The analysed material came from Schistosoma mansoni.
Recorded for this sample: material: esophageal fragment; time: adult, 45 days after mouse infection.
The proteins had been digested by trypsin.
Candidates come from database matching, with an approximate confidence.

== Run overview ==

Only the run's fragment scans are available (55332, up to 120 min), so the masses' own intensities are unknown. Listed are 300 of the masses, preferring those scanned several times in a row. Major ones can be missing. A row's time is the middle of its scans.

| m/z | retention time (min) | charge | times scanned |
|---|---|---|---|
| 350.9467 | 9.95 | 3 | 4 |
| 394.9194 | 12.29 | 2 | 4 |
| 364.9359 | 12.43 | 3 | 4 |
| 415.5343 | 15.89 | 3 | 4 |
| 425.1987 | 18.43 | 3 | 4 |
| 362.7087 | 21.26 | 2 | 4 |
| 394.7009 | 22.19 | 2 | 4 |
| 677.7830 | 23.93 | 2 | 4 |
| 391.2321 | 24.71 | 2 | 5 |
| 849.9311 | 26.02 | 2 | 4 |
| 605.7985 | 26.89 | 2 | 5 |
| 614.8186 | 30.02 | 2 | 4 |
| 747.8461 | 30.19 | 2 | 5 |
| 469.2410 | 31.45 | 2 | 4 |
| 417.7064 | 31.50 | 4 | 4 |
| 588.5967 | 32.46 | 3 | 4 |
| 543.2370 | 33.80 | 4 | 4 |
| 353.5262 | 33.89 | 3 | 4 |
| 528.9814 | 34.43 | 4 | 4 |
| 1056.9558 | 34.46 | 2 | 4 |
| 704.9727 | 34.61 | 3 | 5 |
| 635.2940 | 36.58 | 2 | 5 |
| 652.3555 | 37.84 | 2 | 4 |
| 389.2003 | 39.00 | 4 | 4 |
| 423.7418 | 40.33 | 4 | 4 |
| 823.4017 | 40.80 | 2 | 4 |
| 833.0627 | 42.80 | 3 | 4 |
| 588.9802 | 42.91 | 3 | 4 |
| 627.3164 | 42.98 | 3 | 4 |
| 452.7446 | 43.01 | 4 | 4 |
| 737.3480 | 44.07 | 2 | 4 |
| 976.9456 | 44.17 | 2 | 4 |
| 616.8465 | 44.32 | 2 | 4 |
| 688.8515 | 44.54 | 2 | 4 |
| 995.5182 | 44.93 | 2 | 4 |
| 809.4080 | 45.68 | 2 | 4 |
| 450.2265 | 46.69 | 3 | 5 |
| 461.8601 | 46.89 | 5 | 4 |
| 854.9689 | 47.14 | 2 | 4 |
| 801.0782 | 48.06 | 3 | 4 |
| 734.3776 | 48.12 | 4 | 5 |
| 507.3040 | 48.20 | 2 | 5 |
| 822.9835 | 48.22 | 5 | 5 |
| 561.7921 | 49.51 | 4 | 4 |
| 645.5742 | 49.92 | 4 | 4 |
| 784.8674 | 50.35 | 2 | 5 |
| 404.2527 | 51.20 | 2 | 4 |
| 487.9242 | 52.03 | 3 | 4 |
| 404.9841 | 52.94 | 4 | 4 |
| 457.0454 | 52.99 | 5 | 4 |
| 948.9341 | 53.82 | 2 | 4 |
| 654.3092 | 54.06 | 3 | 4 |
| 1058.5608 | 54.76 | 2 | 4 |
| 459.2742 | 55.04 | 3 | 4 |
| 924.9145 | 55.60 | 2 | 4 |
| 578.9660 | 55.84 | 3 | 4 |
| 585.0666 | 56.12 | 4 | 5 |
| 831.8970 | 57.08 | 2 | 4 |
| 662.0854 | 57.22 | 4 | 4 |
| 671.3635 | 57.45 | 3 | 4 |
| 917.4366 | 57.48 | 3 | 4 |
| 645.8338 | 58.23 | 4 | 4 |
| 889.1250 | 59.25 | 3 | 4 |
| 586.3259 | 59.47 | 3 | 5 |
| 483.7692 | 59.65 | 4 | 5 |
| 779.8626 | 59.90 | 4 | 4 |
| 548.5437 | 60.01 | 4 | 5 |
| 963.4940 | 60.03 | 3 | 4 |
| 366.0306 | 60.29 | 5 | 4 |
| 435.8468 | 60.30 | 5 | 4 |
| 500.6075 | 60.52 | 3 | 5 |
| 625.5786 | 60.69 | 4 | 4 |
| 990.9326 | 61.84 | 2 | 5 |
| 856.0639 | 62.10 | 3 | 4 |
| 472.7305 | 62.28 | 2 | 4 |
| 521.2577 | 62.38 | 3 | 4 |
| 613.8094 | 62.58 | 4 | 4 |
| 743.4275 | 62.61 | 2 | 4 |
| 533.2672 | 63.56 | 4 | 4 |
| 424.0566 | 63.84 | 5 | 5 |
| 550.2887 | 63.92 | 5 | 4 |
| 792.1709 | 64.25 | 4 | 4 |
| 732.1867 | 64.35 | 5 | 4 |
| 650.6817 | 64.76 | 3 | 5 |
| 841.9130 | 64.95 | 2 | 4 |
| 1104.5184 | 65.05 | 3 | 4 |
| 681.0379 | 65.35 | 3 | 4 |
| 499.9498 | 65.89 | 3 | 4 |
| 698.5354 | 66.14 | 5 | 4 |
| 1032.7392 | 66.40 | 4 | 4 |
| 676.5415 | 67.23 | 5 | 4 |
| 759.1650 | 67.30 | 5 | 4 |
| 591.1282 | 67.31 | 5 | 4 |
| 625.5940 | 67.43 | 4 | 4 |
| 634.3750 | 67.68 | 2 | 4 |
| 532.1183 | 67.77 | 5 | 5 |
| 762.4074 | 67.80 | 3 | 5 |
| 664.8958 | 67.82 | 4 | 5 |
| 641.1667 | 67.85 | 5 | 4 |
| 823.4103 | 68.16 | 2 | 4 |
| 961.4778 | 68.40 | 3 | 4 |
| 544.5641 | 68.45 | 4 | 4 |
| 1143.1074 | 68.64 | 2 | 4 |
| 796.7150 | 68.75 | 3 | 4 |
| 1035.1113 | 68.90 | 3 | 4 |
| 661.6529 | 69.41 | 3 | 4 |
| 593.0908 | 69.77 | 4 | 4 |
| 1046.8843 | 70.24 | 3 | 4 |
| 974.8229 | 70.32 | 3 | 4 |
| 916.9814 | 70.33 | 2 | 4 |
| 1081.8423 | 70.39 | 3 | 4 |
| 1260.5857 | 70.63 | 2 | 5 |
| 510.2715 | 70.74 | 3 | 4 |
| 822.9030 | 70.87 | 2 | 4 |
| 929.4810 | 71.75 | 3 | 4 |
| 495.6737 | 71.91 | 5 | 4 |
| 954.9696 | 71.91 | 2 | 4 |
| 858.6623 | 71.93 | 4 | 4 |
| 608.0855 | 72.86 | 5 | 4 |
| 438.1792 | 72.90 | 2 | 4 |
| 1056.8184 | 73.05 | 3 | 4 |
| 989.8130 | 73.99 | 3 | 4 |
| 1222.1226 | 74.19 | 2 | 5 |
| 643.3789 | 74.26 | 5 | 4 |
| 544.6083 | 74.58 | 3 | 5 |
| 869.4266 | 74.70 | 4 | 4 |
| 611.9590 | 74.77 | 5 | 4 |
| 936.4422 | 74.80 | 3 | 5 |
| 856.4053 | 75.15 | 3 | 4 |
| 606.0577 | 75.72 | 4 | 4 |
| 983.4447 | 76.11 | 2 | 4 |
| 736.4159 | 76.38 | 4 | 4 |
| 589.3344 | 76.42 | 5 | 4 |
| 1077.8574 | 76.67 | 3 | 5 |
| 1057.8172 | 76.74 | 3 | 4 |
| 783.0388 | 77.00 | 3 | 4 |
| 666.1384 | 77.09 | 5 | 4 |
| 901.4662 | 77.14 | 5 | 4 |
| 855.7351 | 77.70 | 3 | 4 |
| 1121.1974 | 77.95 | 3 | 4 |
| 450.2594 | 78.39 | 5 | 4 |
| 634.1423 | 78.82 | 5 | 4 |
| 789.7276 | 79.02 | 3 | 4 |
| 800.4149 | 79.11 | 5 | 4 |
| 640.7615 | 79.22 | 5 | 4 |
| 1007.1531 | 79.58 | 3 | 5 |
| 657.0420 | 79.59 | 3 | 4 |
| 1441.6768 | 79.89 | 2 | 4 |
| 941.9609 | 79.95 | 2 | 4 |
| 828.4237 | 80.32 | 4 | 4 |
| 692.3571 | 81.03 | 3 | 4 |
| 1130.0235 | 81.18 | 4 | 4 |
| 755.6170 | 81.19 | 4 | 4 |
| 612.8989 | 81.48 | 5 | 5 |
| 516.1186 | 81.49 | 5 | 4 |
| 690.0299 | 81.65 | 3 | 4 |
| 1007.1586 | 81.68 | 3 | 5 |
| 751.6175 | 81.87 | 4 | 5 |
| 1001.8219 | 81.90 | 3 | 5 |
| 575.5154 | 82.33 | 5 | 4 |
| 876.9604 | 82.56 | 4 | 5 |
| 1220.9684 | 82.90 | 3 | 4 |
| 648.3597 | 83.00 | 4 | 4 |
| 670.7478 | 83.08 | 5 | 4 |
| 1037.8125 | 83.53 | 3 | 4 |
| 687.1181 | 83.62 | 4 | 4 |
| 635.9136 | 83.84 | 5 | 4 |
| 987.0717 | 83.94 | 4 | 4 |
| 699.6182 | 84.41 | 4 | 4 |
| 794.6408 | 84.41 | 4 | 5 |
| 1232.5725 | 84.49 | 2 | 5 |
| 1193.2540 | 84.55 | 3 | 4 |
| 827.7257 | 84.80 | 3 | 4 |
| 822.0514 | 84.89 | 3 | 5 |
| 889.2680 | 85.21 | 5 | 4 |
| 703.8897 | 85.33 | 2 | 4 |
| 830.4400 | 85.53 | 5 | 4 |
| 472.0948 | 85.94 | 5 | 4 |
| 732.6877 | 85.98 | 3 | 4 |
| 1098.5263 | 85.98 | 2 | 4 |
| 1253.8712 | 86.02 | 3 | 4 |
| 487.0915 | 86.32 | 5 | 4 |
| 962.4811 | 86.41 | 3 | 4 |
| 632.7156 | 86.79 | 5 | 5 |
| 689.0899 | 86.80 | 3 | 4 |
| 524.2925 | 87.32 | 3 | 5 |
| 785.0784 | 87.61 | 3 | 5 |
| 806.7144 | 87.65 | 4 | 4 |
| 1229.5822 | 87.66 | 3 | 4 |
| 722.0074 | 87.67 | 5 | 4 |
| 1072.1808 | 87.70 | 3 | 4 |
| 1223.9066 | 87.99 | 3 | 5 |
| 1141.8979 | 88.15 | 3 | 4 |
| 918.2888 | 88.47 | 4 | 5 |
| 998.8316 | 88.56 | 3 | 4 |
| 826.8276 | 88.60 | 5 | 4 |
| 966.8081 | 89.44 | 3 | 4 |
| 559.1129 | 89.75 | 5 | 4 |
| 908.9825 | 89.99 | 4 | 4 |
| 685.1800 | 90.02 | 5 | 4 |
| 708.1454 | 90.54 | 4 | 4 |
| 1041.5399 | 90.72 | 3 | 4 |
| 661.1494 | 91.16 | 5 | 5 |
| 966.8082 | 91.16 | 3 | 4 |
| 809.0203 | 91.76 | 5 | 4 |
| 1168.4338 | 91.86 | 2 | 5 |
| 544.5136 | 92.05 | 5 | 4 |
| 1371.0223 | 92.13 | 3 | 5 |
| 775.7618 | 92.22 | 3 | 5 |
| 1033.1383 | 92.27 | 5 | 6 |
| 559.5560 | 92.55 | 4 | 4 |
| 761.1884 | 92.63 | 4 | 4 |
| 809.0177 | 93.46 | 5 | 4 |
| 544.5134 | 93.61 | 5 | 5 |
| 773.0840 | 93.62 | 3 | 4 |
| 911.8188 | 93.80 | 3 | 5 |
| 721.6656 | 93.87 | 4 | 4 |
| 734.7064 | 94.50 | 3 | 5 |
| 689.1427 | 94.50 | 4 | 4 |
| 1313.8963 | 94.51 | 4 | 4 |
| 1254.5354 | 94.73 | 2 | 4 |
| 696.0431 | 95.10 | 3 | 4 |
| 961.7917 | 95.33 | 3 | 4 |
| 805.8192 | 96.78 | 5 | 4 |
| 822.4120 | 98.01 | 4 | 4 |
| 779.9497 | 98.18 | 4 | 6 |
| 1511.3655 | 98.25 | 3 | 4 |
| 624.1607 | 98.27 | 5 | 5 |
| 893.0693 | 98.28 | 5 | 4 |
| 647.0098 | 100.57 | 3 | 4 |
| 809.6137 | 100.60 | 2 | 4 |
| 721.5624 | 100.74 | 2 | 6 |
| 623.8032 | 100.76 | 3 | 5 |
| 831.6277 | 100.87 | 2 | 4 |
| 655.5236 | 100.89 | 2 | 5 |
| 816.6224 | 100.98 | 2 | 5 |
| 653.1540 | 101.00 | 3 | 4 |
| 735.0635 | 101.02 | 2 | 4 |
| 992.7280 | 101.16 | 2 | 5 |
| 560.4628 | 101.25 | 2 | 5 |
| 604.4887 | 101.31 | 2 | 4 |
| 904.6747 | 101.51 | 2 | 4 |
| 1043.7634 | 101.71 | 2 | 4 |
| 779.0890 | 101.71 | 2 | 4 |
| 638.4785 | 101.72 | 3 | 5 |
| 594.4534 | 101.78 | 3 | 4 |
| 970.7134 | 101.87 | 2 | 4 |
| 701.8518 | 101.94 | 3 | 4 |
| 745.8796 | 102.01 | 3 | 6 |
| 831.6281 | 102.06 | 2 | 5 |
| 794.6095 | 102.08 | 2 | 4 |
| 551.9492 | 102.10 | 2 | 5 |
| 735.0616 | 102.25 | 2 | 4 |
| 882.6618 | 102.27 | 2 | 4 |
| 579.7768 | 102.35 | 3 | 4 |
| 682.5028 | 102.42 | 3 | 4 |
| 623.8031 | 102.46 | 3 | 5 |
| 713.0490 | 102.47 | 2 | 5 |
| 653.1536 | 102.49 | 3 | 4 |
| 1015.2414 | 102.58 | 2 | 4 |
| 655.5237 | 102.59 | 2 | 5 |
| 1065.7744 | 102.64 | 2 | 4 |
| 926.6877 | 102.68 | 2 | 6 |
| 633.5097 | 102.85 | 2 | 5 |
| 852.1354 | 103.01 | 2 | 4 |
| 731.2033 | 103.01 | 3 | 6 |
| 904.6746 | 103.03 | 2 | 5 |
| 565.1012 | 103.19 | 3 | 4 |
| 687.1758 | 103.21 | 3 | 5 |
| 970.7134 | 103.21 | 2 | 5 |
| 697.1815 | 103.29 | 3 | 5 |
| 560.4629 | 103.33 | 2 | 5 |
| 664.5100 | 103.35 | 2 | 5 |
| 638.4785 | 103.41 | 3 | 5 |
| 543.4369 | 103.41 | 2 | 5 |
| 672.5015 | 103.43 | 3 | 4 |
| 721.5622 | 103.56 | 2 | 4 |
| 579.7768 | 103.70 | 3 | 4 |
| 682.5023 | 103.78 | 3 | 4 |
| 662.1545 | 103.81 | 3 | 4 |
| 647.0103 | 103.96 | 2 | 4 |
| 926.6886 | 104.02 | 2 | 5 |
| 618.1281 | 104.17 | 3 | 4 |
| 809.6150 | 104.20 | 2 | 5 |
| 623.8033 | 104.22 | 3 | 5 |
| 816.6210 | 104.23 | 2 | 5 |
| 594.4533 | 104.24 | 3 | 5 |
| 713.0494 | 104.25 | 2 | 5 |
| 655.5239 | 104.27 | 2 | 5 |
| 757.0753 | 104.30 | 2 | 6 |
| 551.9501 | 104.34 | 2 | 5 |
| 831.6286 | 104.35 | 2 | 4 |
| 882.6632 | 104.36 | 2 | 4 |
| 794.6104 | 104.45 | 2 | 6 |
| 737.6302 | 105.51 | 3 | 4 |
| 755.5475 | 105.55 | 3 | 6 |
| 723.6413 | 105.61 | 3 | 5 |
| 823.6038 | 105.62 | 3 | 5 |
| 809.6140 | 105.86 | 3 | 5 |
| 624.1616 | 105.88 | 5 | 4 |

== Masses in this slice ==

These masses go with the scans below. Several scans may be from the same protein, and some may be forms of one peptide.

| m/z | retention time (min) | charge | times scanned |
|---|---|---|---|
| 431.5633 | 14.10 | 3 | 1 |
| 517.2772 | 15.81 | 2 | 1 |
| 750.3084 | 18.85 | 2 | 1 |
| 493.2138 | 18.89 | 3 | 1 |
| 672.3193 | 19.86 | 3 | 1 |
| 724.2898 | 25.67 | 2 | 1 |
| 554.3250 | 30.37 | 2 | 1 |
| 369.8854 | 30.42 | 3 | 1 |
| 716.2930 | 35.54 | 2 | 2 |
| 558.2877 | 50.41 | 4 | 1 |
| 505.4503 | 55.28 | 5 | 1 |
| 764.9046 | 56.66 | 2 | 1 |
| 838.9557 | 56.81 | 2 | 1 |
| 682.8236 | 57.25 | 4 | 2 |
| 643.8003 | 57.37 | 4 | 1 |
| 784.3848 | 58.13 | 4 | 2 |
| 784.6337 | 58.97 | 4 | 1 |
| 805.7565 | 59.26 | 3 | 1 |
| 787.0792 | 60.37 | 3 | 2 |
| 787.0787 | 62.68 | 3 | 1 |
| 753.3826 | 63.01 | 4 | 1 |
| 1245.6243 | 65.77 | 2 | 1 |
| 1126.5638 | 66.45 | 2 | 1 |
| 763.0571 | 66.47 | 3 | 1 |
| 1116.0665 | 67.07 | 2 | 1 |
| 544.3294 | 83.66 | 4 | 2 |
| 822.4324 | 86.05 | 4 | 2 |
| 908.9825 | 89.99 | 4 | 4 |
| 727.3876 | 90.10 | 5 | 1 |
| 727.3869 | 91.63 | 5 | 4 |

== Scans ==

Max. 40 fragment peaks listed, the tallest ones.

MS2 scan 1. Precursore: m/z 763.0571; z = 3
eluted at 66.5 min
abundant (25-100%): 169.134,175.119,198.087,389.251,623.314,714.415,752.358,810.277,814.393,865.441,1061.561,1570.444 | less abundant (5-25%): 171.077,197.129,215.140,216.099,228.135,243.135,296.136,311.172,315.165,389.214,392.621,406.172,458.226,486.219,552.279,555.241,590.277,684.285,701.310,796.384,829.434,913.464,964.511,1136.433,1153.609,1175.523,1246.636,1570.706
Assignment: (cam)-GTLEDQIVQANPVLEAYGNAK
Confidence: 60%
Other candidates: -
Source protein: Paramyosin (A0A3Q0KIP4), if the peptide is right
Peaks accounted for: 865.441 is y8+, 1061.561 is y10+, 623.314 is y6+, 814.393 is b7+, 752.358 is y7+, 169.134 is internal PV-CO, 198.087 is b2-H2O+, 197.129 is internal PV, 311.172 is b3-H2O+, 389.214 is y4+, 552.279 is y5+, 228.135 is internal VQ, 684.285 is b6-NH3+, 1246.636 is y12+, 796.384 is b7-H2O+, 216.099 is b2+, 315.165 is y3-NH3+, 458.226 is b4+, 964.511 is y9+, 701.310 is b6+, 406.172 is internal AYGN, 243.135 is internal LE, 486.219 is internal LEDQ, 215.140 is internal TL, 913.464 is b8+, 555.241 is b5-H2O+

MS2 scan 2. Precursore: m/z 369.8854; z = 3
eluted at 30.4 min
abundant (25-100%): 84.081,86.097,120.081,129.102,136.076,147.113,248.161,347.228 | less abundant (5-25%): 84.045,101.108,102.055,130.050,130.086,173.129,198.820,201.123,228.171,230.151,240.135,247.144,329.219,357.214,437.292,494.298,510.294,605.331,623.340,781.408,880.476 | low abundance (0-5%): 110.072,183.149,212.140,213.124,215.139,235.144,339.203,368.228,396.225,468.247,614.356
Assignment: VKVGTEFVTK
Confidence: 99%
Other candidates: -
Source protein: Paramyosin (A0A3Q0KIP4)
Peaks accounted for: 129.102 is y1-H2O+, 84.081 is imm(K-NH3), 248.161 is y2+, 120.081 is imm(F), 147.113 is y1+, 347.228 is y3+, 494.298 is y4+, 102.055 is imm(E), 130.086 is y1-NH3+, 84.045 is imm(E-H2O), 230.151 is y2-H2O+, 781.408 is y7+, 201.123 is internal VT, 329.219 is y3-H2O+, 247.144 is internal FV, 880.476 is y8+, 605.331 is y5-H2O+, 101.108 is imm(K), 173.129 is internal VT-CO, 623.340 is y5+, 228.171 is b2+, 614.356 is b6+

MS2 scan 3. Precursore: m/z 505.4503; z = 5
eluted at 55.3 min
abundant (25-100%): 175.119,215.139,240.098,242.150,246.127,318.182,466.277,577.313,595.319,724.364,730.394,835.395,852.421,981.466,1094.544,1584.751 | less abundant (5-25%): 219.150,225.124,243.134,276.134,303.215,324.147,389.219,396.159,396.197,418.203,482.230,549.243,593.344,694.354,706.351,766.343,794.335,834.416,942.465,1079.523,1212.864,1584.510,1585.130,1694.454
Assignment: LQQFFNHHMFVLEQEEYKR
Confidence: 99%
Other candidates: -
Source protein: Paramyosin (A0A3Q0KIP4)
Peaks accounted for: 852.421 is y6+, 724.364 is y5+, 595.319 is y4+, 981.466 is y7+, 175.119 is y1+, 466.277 is y3+, 1094.544 is y8+, 242.150 is b2+, 835.395 is y6-NH3+, 577.313 is y4-H2O+, 215.139 is internal LE-CO, 303.215 is y2+, 225.124 is b2-NH3+, 243.134 is internal LE, 482.230 is y7-H2O++, 418.203 is y6-NH3++, 834.416 is y6-H2O+, 706.351 is y5-H2O+, 276.134 is internal QF

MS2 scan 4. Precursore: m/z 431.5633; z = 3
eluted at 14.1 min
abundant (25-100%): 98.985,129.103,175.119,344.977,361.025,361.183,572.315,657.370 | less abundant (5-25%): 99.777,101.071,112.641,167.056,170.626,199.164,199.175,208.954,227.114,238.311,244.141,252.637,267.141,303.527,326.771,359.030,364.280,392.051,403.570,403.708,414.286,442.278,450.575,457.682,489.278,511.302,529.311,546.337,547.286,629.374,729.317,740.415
Assignment: SRVVSQM(ox)KGER
Confidence: 99%
Other candidates: -
Source protein: Paramyosin (A0A3Q0KIP4)
Peaks accounted for: 361.183 is y3+, 572.315 is y5-CH4SO+, 175.119 is y1+, 657.370 is b6+, 489.278 is y4+, 442.278 is b4+, 629.374 is a6+, 529.311 is b5+, 511.302 is b5-H2O+, 227.114 is b2-NH3+, 414.286 is a4+, 244.141 is b2+, 101.071 is imm(Q)

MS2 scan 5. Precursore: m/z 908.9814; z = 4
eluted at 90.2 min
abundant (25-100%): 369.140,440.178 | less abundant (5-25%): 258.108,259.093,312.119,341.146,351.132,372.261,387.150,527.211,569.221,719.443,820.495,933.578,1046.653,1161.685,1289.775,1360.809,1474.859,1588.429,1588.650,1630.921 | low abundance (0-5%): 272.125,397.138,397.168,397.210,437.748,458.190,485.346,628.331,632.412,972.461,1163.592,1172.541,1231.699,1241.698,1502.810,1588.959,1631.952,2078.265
Assignment: EEQAEADGTAEAEKVAFLLGVNAKDLLTSFLKPK
Confidence: 90%
Other candidates: -
Source protein: Paramyosin (A0A3Q0KIP4)
Peaks accounted for: 369.140 is b3-H2O+, 440.178 is b4-H2O+, 1161.685 is y10+, 1474.859 is y13+, 1289.775 is y11+, 1046.653 is y9+, 820.495 is y7+, 387.150 is b3+, 372.261 is y3+, 259.093 is b2+, 569.221 is b5-H2O+, 1630.921 is y15+, 1360.809 is y12+, 258.108 is internal EQ, 719.443 is y6+, 933.578 is y8+, 272.125 is internal AEA, 485.346 is y4+, 632.412 is y5+, 458.190 is b4+

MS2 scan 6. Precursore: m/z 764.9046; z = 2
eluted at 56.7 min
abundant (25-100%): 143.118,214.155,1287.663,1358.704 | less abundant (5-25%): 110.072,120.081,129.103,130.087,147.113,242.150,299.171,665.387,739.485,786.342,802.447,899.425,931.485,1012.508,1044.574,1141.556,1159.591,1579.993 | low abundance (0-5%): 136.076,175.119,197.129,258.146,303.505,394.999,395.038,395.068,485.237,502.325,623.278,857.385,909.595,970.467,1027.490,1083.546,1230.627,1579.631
Assignment: (cam)-IAGADIEHYLLEK
Confidence: 80%
Other candidates: -
Source protein: Paramyosin (A0A3Q0KIP4), if the peptide is right
Peaks accounted for: 143.118 is a1+, 214.155 is a2+, 1287.663 is y11+, 1358.704 is y12+, 242.150 is b2+, 110.072 is imm(H), 802.447 is y6+, 129.103 is y1-H2O+, 299.171 is b3+, 1044.574 is y8+, 147.113 is y1+, 665.387 is y5+, 1159.591 is y9+, 931.485 is y7+, 130.087 is y1-NH3+, 1027.490 is b9+, 136.076 is imm(Y), 258.146 is y2-H2O+, 485.237 is b5+, 1230.627 is y10+, 502.325 is y4+

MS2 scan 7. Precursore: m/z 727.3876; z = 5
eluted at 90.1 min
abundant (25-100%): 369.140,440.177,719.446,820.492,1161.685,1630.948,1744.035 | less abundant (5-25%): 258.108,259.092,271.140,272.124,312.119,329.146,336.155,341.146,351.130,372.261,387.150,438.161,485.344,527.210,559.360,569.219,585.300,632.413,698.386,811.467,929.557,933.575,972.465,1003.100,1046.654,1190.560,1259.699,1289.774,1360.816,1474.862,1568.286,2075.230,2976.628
Same neutral mass as scan 5, at another charge and at about the same time. The peaks in common include that scan's y7+, y8+, y9+, y10+, y11+, y12+, y13+ and y15+.
Assignment: EEQAEADGTAEAEKVAFLLGVNAKDLLTSFLKPK
Confidence: 90%
Other candidates: -
Source protein: Paramyosin (A0A3Q0KIP4)
Peaks accounted for: 369.140 is b3-H2O+, 1630.948 is y15+, 820.492 is y7+, 719.446 is y6+, 440.177 is b4-H2O+, 1744.035 is y16+, 1161.685 is y10+, 632.413 is y5+, 372.261 is y3+, 485.344 is y4+, 933.575 is y8+, 2075.230 is y19+, 1474.862 is y13+, 569.219 is b5-H2O+, 259.092 is b2+, 1046.654 is y9+, 1289.774 is y11+, 258.108 is internal EQ, 387.150 is b3+, 1360.816 is y12+, 272.124 is internal AEA, 329.146 is internal EQA, 336.155 is internal TSF, 271.140 is internal GVN

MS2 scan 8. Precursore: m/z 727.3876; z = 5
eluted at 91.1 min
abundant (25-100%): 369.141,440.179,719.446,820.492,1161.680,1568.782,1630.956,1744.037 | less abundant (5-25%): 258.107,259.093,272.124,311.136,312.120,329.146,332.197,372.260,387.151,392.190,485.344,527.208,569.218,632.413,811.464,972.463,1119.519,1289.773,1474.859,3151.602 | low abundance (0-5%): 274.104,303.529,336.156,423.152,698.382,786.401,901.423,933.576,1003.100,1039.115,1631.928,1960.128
Same precursor as scan 7. Recurring here: that scan's y6+, y7+, y8+, y10+, y11+, y13+, y15+ and y16+.
Assignment: EEQAEADGTAEAEKVAFLLGVNAKDLLTSFLKPK
Confidence: 90%
Other candidates: -
Source protein: Paramyosin (A0A3Q0KIP4)
Peaks accounted for: 369.141 is b3-H2O+, 1630.956 is y15+, 820.492 is y7+, 1744.037 is y16+, 440.179 is b4-H2O+, 719.446 is y6+, 1161.680 is y10+, 485.344 is y4+, 632.413 is y5+, 372.260 is y3+, 1474.859 is y13+, 1289.773 is y11+, 387.151 is b3+, 259.093 is b2+, 258.107 is internal EQ, 329.146 is internal EQA, 272.124 is internal AEA, 569.218 is b5-H2O+, 311.136 is internal EQA-H2O, 332.197 is internal AFL, 274.104 is internal DGT, 933.576 is y8+, 336.156 is internal TSF

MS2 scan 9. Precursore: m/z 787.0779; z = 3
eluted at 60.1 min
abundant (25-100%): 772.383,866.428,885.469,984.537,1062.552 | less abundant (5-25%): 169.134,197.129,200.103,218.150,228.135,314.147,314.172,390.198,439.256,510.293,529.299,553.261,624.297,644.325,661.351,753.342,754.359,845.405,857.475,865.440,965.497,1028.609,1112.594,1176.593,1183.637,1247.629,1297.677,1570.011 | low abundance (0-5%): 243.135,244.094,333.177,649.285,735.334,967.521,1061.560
Assignment: KGTLEDQIVQANPVLEAYGN(deam)AK
Confidence: 99%
Other candidates: -
Source protein: Paramyosin (A0A3Q0KIP4)
Peaks accounted for: 885.469 is b8+, 984.537 is b9+, 1062.552 is y10+, 772.383 is b7+, 866.428 is y8+, 218.150 is y2+, 1297.677 is b12+, 169.134 is internal PV-CO, 965.497 is y9+, 624.297 is y6+, 753.342 is y7+, 197.129 is internal PV, 857.475 is a8+, 1183.637 is b11+, 553.261 is y5+, 390.198 is y4+, 1112.594 is b10+, 228.135 is internal VQ, 1176.593 is y11+, 439.256 is internal PVLE, 1247.629 is y12+, 314.147 is internal QAN, 510.293 is internal PVLEA, 644.325 is b6+, 529.299 is b5+, 314.172 is internal LEA, 200.103 is internal QA, 333.177 is y3+, 243.135 is internal LE, 244.094 is internal DQ, 735.334 is y7-H2O+

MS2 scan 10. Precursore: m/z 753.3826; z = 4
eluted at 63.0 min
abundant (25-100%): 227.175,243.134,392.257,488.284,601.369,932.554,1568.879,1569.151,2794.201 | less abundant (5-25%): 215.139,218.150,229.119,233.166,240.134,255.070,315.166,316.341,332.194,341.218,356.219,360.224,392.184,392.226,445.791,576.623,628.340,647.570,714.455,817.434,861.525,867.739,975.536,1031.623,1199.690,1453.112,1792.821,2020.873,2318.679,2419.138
Assignment: (pyro)-QRPREEQAEADGTAEAEKVAFLLGVNAK
Confidence: 90%
Other candidates: -
Source protein: Paramyosin (A0A3Q0KIP4)
Peaks accounted for: 932.554 is y9+, 488.284 is y5+, 601.369 is y6+, 861.525 is y8+, 332.194 is y3+, 1031.623 is y10+, 315.166 is y3-NH3+, 714.455 is y7+, 218.150 is y2+

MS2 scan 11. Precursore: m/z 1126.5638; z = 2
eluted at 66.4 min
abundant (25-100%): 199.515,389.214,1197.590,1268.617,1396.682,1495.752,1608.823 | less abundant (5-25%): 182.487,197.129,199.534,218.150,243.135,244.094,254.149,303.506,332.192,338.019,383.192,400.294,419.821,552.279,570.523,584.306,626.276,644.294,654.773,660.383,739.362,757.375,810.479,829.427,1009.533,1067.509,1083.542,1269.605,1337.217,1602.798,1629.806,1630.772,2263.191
Assignment: GTLEDQIVQANPVLEAYGNAK + a sodium ion in place of a proton (+21.982 Da) (site open)
Confidence: 90%
Other candidates: -
Source protein: Paramyosin (A0A3Q0KIP4)
Peaks accounted for: 1495.752 is y14+, 1396.682 is y13+, 1608.823 is y15+, 389.214 is y4+, 1197.590 is y11+, 1268.617 is y12+, 1083.542 is y10+, 1629.806 is b15+, 757.375 is b7+, 243.135 is internal LE, 218.150 is y2+, 552.279 is y5+, 644.294 is b6+, 197.129 is internal PV, 739.362 is b7-H2O+, 626.276 is b6-H2O+, 244.094 is internal DQ, 383.192 is b4-H2O+, 332.192 is y3+, 254.149 is b3-H2O+

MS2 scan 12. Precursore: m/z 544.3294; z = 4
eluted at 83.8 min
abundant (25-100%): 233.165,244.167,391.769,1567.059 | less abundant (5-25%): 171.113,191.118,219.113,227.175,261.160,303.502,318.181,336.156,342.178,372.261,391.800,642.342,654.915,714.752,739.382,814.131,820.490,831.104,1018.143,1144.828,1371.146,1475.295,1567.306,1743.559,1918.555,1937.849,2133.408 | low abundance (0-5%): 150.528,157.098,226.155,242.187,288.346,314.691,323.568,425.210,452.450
Assignment: VAFLLGVNAKDLLTSFLKPK
Confidence: 90%
Other candidates: -
Source protein: Paramyosin (A0A3Q0KIP4)
Peaks accounted for: 244.167 is y2+, 171.113 is b2+, 820.490 is y7+, 372.261 is y3+, 318.181 is b3+, 226.155 is y2-H2O+

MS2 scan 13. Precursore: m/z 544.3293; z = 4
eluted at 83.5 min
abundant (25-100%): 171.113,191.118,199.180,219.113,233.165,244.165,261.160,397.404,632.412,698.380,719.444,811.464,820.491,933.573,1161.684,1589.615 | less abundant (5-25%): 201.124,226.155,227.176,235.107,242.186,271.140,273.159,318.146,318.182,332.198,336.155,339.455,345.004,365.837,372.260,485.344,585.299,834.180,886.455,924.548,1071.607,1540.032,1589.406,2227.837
Same precursor as scan 12 and at about the same time. Recurring here: scan 12's b2+, b3+, y2+, y3+ and y7+.
Assignment: VAFLLGVNAKDLLTSFLKPK
Confidence: 99%
Other candidates: -
Source protein: Paramyosin (A0A3Q0KIP4)
Peaks accounted for: 244.165 is y2+, 171.113 is b2+, 719.444 is y6+, 820.491 is y7+, 1161.684 is y10+, 632.412 is y5+, 933.573 is y8+, 318.182 is b3+, 332.198 is internal AFL, 485.344 is y4+, 226.155 is y2-H2O+, 336.155 is internal TSF, 372.260 is y3+, 271.140 is internal GVN, 318.146 is internal TSF-H2O

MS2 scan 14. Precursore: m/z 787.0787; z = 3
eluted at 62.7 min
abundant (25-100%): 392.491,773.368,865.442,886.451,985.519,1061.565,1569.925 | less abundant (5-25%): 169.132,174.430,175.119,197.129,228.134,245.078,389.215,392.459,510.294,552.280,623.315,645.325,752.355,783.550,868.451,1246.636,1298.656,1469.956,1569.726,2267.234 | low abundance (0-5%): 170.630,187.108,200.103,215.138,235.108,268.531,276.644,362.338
Assignment: KGTLEDQ(deam)IVQANPVLEAYGNAK
Confidence: 80%
Other candidates: -
Source protein: Paramyosin (A0A3Q0KIP4), if the peptide is right
Peaks accounted for: 886.451 is b8+, 865.442 is y8+, 1061.565 is y10+, 985.519 is b9+, 773.368 is b7+, 752.355 is y7+, 623.315 is y6+, 228.134 is internal VQ, 197.129 is internal PV, 552.280 is y5+, 389.215 is y4+, 1246.636 is y12+, 1298.656 is b12+, 510.294 is internal PVLEA, 245.078 is internal ED, 215.138 is internal TL, 276.644 is y5++, 235.108 is internal AY, 200.103 is internal QA

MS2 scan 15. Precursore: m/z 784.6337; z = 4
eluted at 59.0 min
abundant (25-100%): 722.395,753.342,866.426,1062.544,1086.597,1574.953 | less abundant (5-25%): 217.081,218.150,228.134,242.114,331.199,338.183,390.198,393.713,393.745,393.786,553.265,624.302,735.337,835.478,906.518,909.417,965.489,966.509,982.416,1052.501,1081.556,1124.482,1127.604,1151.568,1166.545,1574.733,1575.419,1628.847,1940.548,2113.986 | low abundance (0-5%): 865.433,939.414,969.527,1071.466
Compared with scan 9, this peptide measures about 776.29 Da heavier. The peaks in common include that scan's y2+, y4+, y5+, y6+, y7+, y8+, y9+ and y10+.
Assignment: EDDDSSKKGTLEDQIVQANPVLEAYGN(deam)AK
Confidence: 90%
Other candidates: -
Source protein: Paramyosin (A0A3Q0KIP4)
Peaks accounted for: 866.426 is y8+, 1062.544 is y10+, 753.342 is y7+, 218.150 is y2+, 624.302 is y6+, 965.489 is y9+, 553.265 is y5+, 735.337 is y7-H2O+, 390.198 is y4+, 217.081 is a2+

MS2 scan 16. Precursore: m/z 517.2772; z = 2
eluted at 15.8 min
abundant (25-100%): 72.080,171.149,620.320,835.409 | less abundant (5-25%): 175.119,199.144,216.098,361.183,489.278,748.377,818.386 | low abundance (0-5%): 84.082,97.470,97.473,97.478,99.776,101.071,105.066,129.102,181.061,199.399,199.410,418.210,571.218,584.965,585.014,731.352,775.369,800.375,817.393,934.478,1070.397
Against scan 4, this peptide measures about 259.13 Da lighter. Recurring here: scan 4's y1+, y3+ and y4+.
Assignment: VVSQMKGER
Confidence: 99%
Other candidates: -
Source protein: Paramyosin (A0A3Q0KIP4)
Peaks accounted for: 835.409 is y7+, 171.149 is a2+, 72.080 is imm(V), 620.320 is y5+, 489.278 is y4+, 199.144 is b2+, 748.377 is y6+, 216.098 is internal SQ, 361.183 is y3+, 818.386 is y7-NH3+, 175.119 is y1+, 934.478 is y8+, 418.210 is y7++, 817.393 is y7-H2O+, 101.071 is imm(Q), 731.352 is y6-NH3+, 84.082 is imm(K-NH3)

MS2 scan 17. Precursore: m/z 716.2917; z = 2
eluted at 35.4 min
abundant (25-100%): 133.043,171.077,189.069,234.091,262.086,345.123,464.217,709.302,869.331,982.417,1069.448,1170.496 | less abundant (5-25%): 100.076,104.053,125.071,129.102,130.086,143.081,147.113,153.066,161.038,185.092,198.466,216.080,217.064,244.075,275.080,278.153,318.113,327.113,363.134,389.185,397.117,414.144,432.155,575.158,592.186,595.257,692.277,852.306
Assignment: C(cam)TTSIC(cam)NMGEMK
Confidence: 99%
Other candidates: -
Source protein: Paramyosin (A0A3Q0KIP4)
Peaks accounted for: 869.331 is y7+, 1069.448 is y9+, 1170.496 is y10+, 234.091 is a2+, 982.417 is y8+, 709.302 is y6+, 133.043 is a1+, 262.086 is b2+, 464.217 is y4+, 189.069 is internal MG, 345.123 is b3-H2O+, 278.153 is y2+, 595.257 is y5+, 432.155 is b4-H2O+, 244.075 is b2-H2O+, 147.113 is y1+, 275.080 is internal C(cam)N, 130.086 is y1-NH3+, 129.102 is y1-H2O+, 852.306 is y7-NH3+, 104.053 is imm(M), 363.134 is b3+, 318.113 is internal MGE, 389.185 is y3-H2O+, 692.277 is y6-NH3+

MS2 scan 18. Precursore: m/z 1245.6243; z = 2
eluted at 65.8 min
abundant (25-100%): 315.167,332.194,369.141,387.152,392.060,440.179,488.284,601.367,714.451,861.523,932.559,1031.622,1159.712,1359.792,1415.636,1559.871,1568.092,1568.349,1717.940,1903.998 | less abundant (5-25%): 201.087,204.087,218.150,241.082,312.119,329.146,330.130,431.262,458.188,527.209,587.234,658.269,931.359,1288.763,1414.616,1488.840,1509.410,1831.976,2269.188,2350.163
Against scan 5, this peptide measures about 1142.66 Da lighter. Recurring here: that scan's b3+ and b4+. Shifted by that mass: scan 5's y12+ to 218.150 (y2+ here), y13+ to 332.194 (y3+ here).
Assignment: EEQAEADGTAEAEKVAFLLGVNAK
Confidence: 99%
Other candidates: -
Source protein: Paramyosin (A0A3Q0KIP4)
Peaks accounted for: 369.141 is b3-H2O+, 488.284 is y5+, 932.559 is y9+, 1359.792 is y13+, 1717.940 is y17+, 1903.998 is y19+, 601.367 is y6+, 332.194 is y3+, 1159.712 is y11+, 440.179 is b4-H2O+, 714.451 is y7+, 1031.622 is y10+, 387.152 is b3+, 1559.871 is y15+, 861.523 is y8+, 315.167 is y3-NH3+, 201.087 is internal AE, 241.082 is b2-H2O+, 1488.840 is y14+, 218.150 is y2+, 587.234 is b5+, 458.188 is b4+, 931.359 is b9+, 658.269 is b6+, 1288.763 is y12+, 431.262 is y4+, 312.119 is internal EAE-H2O, 330.130 is internal EAE, 329.146 is internal EQA

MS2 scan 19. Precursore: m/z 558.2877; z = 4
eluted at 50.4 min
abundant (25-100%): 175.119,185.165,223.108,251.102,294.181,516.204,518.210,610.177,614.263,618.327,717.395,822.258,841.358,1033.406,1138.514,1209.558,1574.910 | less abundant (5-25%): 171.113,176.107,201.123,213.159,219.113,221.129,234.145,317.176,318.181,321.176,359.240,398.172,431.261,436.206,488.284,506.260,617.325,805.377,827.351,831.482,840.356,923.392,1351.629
Assignment: VISYFAVVAAASKKEDDDSSK
Confidence: 90%
Other candidates: -
Source protein: Paramyosin (A0A3Q0KIP4)
Peaks accounted for: 185.165 is a2+, 1209.558 is y11+, 1138.514 is y10+, 923.392 is y8+, 321.176 is y3+, 1351.629 is y13+, 436.206 is y4+, 318.181 is internal FAV, 213.159 is b2+, 398.172 is internal SYF, 234.145 is y2+

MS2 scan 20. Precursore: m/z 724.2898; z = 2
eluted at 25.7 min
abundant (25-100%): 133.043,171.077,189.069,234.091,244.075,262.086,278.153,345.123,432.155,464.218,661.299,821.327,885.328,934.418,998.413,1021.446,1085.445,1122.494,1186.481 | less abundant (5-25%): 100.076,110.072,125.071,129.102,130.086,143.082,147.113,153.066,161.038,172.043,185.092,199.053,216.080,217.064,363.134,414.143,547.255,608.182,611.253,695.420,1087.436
Compared with scan 17, the neutral mass is about 16.00 Da heavier. The peaks in common include that scan's b2+, b3+, y1+, y2+ and y4+. Moved by the same mass: scan 17's y5+ to 611.253, y7+ to 885.328, y8+ to 998.413, y9+ to 1085.445, y10+ to 1186.481.
Assignment: C(cam)TTSIC(cam)NM(ox)GEMK
Confidence: 99%
Other candidates: -
Source protein: Paramyosin (A0A3Q0KIP4)
Peaks accounted for: 821.327 is y7-CH4SO+, 885.328 is y7+, 1122.494 is y10-CH4SO+, 234.091 is a2+, 262.086 is b2+, 1021.446 is y9-CH4SO+, 1085.445 is y9+, 345.123 is b3-H2O+, 133.043 is a1+, 934.418 is y8-CH4SO+, 1186.481 is y10+, 998.413 is y8+, 432.155 is b4-H2O+, 661.299 is y6-CH4SO+, 278.153 is y2+, 244.075 is b2-H2O+, 464.218 is y4+, 129.102 is y1-H2O+, 147.113 is y1+, 363.134 is b3+, 547.255 is y5-CH4SO+, 130.086 is y1-NH3+, 611.253 is y5+

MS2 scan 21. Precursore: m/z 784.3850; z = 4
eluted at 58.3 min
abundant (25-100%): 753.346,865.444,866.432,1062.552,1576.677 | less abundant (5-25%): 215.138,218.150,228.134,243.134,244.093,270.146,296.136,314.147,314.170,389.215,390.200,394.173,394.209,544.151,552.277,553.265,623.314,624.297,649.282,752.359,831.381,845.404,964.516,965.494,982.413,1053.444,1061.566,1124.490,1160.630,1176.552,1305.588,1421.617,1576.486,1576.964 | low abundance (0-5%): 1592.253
Relative to scan 15, the neutral mass is about 0.99 Da lighter. The peaks in common include that scan's y2+. Shifted by that mass: that scan's y5+ to 552.277, y6+ to 623.314, y7+ to 752.359, y8+ to 865.444, y9+ to 964.516.
Assignment: EDDDSSKKGTLEDQIVQANPVLEAYGNAK
Confidence: 90%
Other candidates: -
Source protein: Paramyosin (A0A3Q0KIP4)
Peaks accounted for: 865.444 is y8+, 218.150 is y2+, 623.314 is y6+, 1061.566 is y10+, 752.359 is y7+, 389.215 is y4+, 1176.552 is b11+, 314.147 is internal QAN, 831.381 is b15++, 552.277 is y5+, 1305.588 is b12+, 314.170 is internal LEA, 544.151 is b5-H2O+, 964.516 is y9+

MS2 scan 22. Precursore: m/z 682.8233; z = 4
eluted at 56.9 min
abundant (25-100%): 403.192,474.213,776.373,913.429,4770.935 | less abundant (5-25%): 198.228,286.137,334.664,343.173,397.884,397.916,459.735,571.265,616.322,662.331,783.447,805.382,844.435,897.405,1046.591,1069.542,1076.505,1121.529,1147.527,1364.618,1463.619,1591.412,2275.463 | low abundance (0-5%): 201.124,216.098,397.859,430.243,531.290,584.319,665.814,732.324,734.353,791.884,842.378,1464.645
Assignment: RGEMPPHIFSISDNAYHNMLQDR
Confidence: 99%
Other candidates: -
Source protein: Paramyosin (A0A3Q0KIP4)
Peaks accounted for: 474.213 is b4+, 776.373 is y6+, 913.429 is y7+, 403.192 is b7++, 1076.505 is y8+, 805.382 is b7+, 343.173 is b3+, 571.265 is b5+, 662.331 is y5+, 459.735 is b8++, 1147.527 is y9+, 1463.619 is y12+, 334.664 is b6++, 286.137 is b5++, 897.405 is y15-NH3++, 201.124 is internal SI, 732.324 is y12++, 734.353 is b13++, 531.290 is y4+

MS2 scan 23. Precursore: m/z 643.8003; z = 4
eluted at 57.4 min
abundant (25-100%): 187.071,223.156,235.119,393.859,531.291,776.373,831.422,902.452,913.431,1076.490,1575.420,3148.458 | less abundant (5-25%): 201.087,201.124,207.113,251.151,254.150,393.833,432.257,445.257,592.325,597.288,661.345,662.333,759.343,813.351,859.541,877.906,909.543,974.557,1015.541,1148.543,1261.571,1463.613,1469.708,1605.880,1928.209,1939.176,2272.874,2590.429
Relative to scan 22, this peptide measures about 156.09 Da lighter. The peaks in common include that scan's y4+, y5+, y6+, y7+, y8+ and y12+.
Assignment: GEMPPHIFSISDNAYHNMLQDR
Confidence: 90%
Other candidates: -
Source protein: Paramyosin (A0A3Q0KIP4)
Peaks accounted for: 913.431 is y7+, 776.373 is y6+, 187.071 is b2+, 531.291 is y4+, 1076.490 is y8+, 1261.571 is y10+, 1463.613 is y12+, 662.333 is y5+, 445.257 is internal PPHI, 759.343 is y6-NH3+, 592.325 is internal PPHIF

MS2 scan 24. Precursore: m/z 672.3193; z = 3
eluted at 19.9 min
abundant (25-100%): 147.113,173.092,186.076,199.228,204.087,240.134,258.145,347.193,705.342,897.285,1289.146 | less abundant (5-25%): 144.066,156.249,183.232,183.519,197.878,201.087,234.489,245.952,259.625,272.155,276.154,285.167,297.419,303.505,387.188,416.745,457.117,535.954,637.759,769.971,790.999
Assignment: QRPREEQAEADGTAEAEK
Confidence: 90%
Other candidates: -
Source protein: Paramyosin (A0A3Q0KIP4)
Peaks accounted for: 147.113 is y1+, 347.193 is y3+, 258.145 is y2-H2O+, 705.342 is y7+, 285.167 is b2+, 276.154 is y2+

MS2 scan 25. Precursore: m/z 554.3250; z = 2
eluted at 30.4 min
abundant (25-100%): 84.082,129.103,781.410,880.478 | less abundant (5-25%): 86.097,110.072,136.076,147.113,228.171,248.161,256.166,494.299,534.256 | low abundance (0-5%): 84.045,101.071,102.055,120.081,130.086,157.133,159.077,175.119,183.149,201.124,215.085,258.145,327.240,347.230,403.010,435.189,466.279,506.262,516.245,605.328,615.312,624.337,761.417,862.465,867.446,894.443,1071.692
The same neutral mass as scan 2, in a different charge state and at about the same time. Recurring here: that scan's b2+, y1+, y2+, y3+, y4+, y7+ and y8+.
Assignment: VKVGTEFVTK
Confidence: 99%
Other candidates: -
Source protein: Paramyosin (A0A3Q0KIP4)
Peaks accounted for: 129.103 is y1-H2O+, 880.478 is y8+, 84.082 is imm(K-NH3), 781.410 is y7+, 228.171 is b2+, 248.161 is y2+, 147.113 is y1+, 494.299 is y4+, 84.045 is imm(E-H2O), 347.230 is y3+, 130.086 is y1-NH3+, 327.240 is b3+, 435.189 is internal GTEF, 102.055 is imm(E), 605.328 is y5-H2O+, 761.417 is b7+, 862.465 is y8-H2O+, 258.145 is internal VGT, 120.081 is imm(F)

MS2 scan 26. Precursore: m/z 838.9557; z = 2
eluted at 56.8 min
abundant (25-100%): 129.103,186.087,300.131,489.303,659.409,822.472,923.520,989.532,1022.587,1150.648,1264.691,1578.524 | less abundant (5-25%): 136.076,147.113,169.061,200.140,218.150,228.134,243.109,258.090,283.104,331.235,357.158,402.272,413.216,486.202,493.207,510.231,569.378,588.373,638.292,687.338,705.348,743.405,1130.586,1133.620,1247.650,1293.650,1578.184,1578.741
Assignment: GQNLNQVTYAVSALAK
Confidence: 99%
Other candidates: -
Source protein: Paramyosin (A0A3Q0KIP4)
Peaks accounted for: 923.520 is y9+, 1264.691 is y12+, 1022.587 is y10+, 186.087 is b2+, 129.103 is y1-H2O+, 489.303 is y5+, 300.131 is b3+, 659.409 is y7+, 822.472 is y8+, 1150.648 is y11+, 200.140 is y2-H2O+, 228.134 is internal NL, 510.231 is b5-NH3+, 169.061 is b2-NH3+, 283.104 is b3-NH3+, 402.272 is y4+, 588.373 is y6+, 243.109 is internal QN, 218.150 is y2+, 1133.620 is y11-NH3+, 638.292 is b6-NH3+, 331.235 is y3+, 413.216 is b4+, 147.113 is y1+, 136.076 is imm(Y)

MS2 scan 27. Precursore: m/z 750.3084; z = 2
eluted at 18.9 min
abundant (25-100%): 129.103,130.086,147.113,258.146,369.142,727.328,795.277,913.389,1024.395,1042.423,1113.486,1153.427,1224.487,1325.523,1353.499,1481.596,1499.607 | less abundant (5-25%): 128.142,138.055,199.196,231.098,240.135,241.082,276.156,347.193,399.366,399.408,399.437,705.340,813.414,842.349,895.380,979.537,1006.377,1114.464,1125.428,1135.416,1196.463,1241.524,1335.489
Relative to scan 24, the neutral mass is about 515.33 Da lighter. Recurring here: that scan's y1+, y2+, y3+ and y7+.
Assignment: EEQAEADGTAEAEK plus a sodium ion in place of a proton (+21.982 Da), site not determined
Confidence: 90%
Other candidates: -
Source protein: Paramyosin (A0A3Q0KIP4)
Peaks accounted for: 129.103 is y1-H2O+, 147.113 is y1+, 913.389 is y9+, 1353.499 is b13+, 1153.427 is b11+, 130.086 is y1-NH3+, 1024.395 is b10+, 1224.487 is y12-NH3+, 369.142 is b3-H2O+, 1499.607 is precursor+, 795.277 is b7+, 258.146 is y2-H2O+, 1042.423 is y10+, 347.193 is y3+, 1335.489 is b13-H2O+, 241.082 is b2-H2O+, 1125.428 is a11+, 1135.416 is b11-H2O+, 1241.524 is y12+, 231.098 is a2+, 895.380 is y9-H2O+, 842.349 is y8+, 705.340 is y7+, 1006.377 is b10-H2O+, 276.156 is y2+

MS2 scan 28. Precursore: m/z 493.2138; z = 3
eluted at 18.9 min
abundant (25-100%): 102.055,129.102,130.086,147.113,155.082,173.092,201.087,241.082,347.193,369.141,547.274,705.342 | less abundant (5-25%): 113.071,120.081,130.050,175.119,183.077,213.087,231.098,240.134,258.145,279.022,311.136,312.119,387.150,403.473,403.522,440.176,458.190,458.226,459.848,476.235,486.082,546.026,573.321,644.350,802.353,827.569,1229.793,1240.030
Against scan 27, this peptide measures about 21.98 Da lighter. Recurring here: scan 27's y1+, y3+ and y7+.
Assignment: EEQAEADGTAEAEK
Confidence: 99%
Other candidates: -
Source protein: Paramyosin (A0A3Q0KIP4)
Peaks accounted for: 369.141 is b3-H2O+, 547.274 is y5+, 201.087 is internal AE, 147.113 is y1+, 129.102 is y1-H2O+, 102.055 is a1+, 241.082 is b2-H2O+, 347.193 is y3+, 173.092 is internal TA, 155.082 is internal TA-H2O, 705.342 is y7+, 130.086 is y1-NH3+, 802.353 is y8-H2O+, 183.077 is internal AE-H2O, 258.145 is y2-H2O+, 476.235 is y4+, 458.226 is y4-H2O+, 440.176 is b4-H2O+, 458.190 is b4+, 231.098 is a2+, 387.150 is b3+

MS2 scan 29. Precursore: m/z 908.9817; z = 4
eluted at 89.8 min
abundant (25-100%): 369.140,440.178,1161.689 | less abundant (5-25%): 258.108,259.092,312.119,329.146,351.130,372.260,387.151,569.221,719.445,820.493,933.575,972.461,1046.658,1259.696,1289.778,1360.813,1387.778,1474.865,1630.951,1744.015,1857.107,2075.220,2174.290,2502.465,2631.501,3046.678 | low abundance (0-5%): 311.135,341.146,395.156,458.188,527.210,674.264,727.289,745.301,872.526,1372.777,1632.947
Same precursor as scan 5 and at about the same time. Shared peaks include scan 5's y7+, y8+, y9+, y10+, y11+, y12+, y13+ and y15+.
Assignment: EEQAEADGTAEAEKVAFLLGVNAKDLLTSFLKPK
Confidence: 99%
Other candidates: -
Source protein: Paramyosin (A0A3Q0KIP4)
Peaks accounted for: 369.140 is b3-H2O+, 1161.689 is y10+, 440.178 is b4-H2O+, 1474.865 is y13+, 1630.951 is y15+, 1289.778 is y11+, 820.493 is y7+, 1046.658 is y9+, 387.151 is b3+, 372.260 is y3+, 933.575 is y8+, 259.092 is b2+, 1360.813 is y12+, 2075.220 is y19+, 258.108 is internal EQ, 1857.107 is y17+, 2502.465 is y23+, 569.221 is b5-H2O+, 3046.678 is y29+, 719.445 is y6+, 2631.501 is y24+, 329.146 is internal EQA, 2174.290 is y20+, 458.188 is b4+, 872.526 is y16++, 311.135 is internal EQA-H2O

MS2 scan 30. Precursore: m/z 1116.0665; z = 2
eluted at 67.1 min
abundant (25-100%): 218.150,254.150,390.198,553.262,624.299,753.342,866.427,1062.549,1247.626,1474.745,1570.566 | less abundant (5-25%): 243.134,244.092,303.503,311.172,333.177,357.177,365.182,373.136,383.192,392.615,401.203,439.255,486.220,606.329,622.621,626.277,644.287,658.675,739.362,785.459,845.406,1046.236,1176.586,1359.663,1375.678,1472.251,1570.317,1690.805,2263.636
Against scan 9, this peptide measures about 128.09 Da lighter. Recurring here: that scan's y4+, y5+, y6+, y7+, y8+, y10+, y11+ and y12+. Moved by the same mass: scan 9's b5+ to 401.203 (b4+ here), b7+ to 644.287 (b6+ here).
Assignment: GTLEDQIVQANPVLEAYGN(deam)AK
Confidence: 99%
Other candidates: -
Source protein: Paramyosin (A0A3Q0KIP4)
Peaks accounted for: 1062.549 is y10+, 1474.745 is y14+, 218.150 is y2+, 1247.626 is y12+, 866.427 is y8+, 624.299 is y6+, 753.342 is y7+, 553.262 is y5+, 254.150 is b3-H2O+, 390.198 is y4+, 243.134 is internal LE, 244.092 is internal DQ, 739.362 is b7-H2O+, 1375.678 is y13+, 1176.586 is y11+, 333.177 is y3+, 644.287 is b6+, 373.136 is internal EDQ, 626.277 is b6-H2O+, 401.203 is b4+, 383.192 is b4-H2O+, 311.172 is internal NPV, 486.220 is internal LEDQ, 357.177 is internal DQI, 439.255 is internal PVLE

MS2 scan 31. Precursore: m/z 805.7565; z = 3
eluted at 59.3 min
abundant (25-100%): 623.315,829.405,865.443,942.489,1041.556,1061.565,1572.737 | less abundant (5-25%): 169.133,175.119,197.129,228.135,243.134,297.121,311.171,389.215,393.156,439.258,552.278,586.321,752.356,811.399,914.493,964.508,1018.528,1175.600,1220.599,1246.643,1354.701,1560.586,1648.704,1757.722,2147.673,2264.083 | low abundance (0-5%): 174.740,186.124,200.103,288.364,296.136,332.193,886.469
Compared with scan 21, this peptide measures about 719.26 Da lighter. Recurring here: scan 21's y4+, y5+, y6+, y7+, y8+, y9+ and y10+. Moved by the same mass: scan 21's b12+ to 586.321 (b5+ here).
Assignment: (cam)-KGTLEDQIVQANPVLEAYGNAK
Confidence: 75%
Other candidates: -
Source protein: Paramyosin (A0A3Q0KIP4), if the peptide is right
Peaks accounted for: 1061.565 is y10+, 942.489 is b8+, 829.405 is b7+, 865.443 is y8+, 1041.556 is b9+, 623.315 is y6+, 169.133 is internal PV-CO, 197.129 is internal PV, 752.356 is y7+, 389.215 is y4+, 552.278 is y5+, 964.508 is y9+, 228.135 is internal VQ, 1354.701 is b12+, 914.493 is a8+, 1175.600 is y11+, 243.134 is internal LE, 586.321 is b5+, 1246.643 is y12+, 811.399 is b7-H2O+, 311.171 is internal NPV, 439.258 is internal PVLE, 186.124 is b1+, 200.103 is internal QA, 332.193 is y3+

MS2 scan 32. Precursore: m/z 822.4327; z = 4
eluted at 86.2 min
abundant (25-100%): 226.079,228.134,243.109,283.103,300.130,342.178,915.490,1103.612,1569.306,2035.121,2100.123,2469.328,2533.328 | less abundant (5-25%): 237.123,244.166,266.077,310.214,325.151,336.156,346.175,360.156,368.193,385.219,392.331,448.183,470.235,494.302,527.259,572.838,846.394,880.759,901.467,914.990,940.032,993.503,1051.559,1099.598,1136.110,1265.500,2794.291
Assignment: GQNLNQVTYAVSALAKSLYNRM(ox)FGWLVAR
Confidence: 60%
Other candidates: -
Source protein: Paramyosin (A0A3Q0KIP4), if the peptide is right
Peaks accounted for: 2469.328 is y22-CH4SO+, 300.130 is b3+, 2533.328 is y22+, 2035.121 is y18-CH4SO+, 283.103 is b3-NH3+, 342.178 is internal NLN, 1099.598 is y19++, 470.235 is internal QNLN, 336.156 is internal TYA, 527.259 is b5+

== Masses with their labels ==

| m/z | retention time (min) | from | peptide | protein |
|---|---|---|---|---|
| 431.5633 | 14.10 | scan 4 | SRVVSQM(ox)KGER | Paramyosin (A0A3Q0KIP4) |
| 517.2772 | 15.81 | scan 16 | VVSQMKGER | Paramyosin (A0A3Q0KIP4) |
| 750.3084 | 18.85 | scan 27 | EEQAEADGTAEAEK and a sodium ion in place of a proton (+21.982 Da), position not fixed by the fragments | Paramyosin (A0A3Q0KIP4) |
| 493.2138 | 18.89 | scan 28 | EEQAEADGTAEAEK | Paramyosin (A0A3Q0KIP4) |
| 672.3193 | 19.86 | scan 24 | QRPREEQAEADGTAEAEK | Paramyosin (A0A3Q0KIP4) |
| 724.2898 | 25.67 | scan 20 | C(cam)TTSIC(cam)NM(ox)GEMK | Paramyosin (A0A3Q0KIP4) |
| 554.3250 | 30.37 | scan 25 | VKVGTEFVTK | Paramyosin (A0A3Q0KIP4) |
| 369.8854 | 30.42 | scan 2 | VKVGTEFVTK | Paramyosin (A0A3Q0KIP4) |
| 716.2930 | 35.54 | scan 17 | C(cam)TTSIC(cam)NMGEMK | Paramyosin (A0A3Q0KIP4) |
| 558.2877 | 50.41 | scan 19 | VISYFAVVAAASKKEDDDSSK | Paramyosin (A0A3Q0KIP4) |
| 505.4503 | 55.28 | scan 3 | LQQFFNHHMFVLEQEEYKR | Paramyosin (A0A3Q0KIP4) |
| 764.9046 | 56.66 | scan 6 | (cam)-IAGADIEHYLLEK (uncertain) | Paramyosin (A0A3Q0KIP4), if the peptide is right |
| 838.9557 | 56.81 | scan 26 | GQNLNQVTYAVSALAK | Paramyosin (A0A3Q0KIP4) |
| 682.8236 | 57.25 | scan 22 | RGEMPPHIFSISDNAYHNMLQDR | Paramyosin (A0A3Q0KIP4) |
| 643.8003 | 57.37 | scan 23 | GEMPPHIFSISDNAYHNMLQDR | Paramyosin (A0A3Q0KIP4) |
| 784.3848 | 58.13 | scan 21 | EDDDSSKKGTLEDQIVQANPVLEAYGNAK | Paramyosin (A0A3Q0KIP4) |
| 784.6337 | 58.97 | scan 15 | EDDDSSKKGTLEDQIVQANPVLEAYGN(deam)AK | Paramyosin (A0A3Q0KIP4) |
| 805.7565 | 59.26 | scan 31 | (cam)-KGTLEDQIVQANPVLEAYGNAK (uncertain) | Paramyosin (A0A3Q0KIP4), if the peptide is right |
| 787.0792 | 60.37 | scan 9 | KGTLEDQIVQANPVLEAYGN(deam)AK | Paramyosin (A0A3Q0KIP4) |
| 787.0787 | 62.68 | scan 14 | KGTLEDQ(deam)IVQANPVLEAYGNAK (uncertain) | Paramyosin (A0A3Q0KIP4), if the peptide is right |
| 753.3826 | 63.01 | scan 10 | (pyro)-QRPREEQAEADGTAEAEKVAFLLGVNAK | Paramyosin (A0A3Q0KIP4) |
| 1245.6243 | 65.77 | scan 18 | EEQAEADGTAEAEKVAFLLGVNAK | Paramyosin (A0A3Q0KIP4) |
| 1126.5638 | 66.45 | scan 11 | GTLEDQIVQANPVLEAYGNAK and a sodium ion in place of a proton (+21.982 Da), position not fixed by the fragments | Paramyosin (A0A3Q0KIP4) |
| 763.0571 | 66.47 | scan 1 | (cam)-GTLEDQIVQANPVLEAYGNAK (uncertain) | Paramyosin (A0A3Q0KIP4), if the peptide is right |
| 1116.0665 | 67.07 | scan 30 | GTLEDQIVQANPVLEAYGN(deam)AK | Paramyosin (A0A3Q0KIP4) |
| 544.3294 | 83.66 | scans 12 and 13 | VAFLLGVNAKDLLTSFLKPK | Paramyosin (A0A3Q0KIP4) |
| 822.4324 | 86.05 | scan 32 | GQNLNQVTYAVSALAKSLYNRM(ox)FGWLVAR (uncertain) | Paramyosin (A0A3Q0KIP4), if the peptide is right |
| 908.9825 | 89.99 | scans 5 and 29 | EEQAEADGTAEAEKVAFLLGVNAKDLLTSFLKPK | Paramyosin (A0A3Q0KIP4) |
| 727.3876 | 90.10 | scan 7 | EEQAEADGTAEAEKVAFLLGVNAKDLLTSFLKPK | Paramyosin (A0A3Q0KIP4) |
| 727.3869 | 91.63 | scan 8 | EEQAEADGTAEAEKVAFLLGVNAKDLLTSFLKPK | Paramyosin (A0A3Q0KIP4) |

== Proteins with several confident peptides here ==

- Scans 2, 3, 4, 5, 7, 8, 9, 10, 11, 12, 13, 15, 16, 17, 18, 19, 20, 21, 22, 23, 24, 25, 26, 27, 28, 29 and 30: 18 peptides of Paramyosin (A0A3Q0KIP4). These scans cover residues 141-163, 185-227, 264-274, 345-356, 359-422 and 478-496 of its 1946 residues. Scans 1, 6, 14, 31 and 32 may belong here too.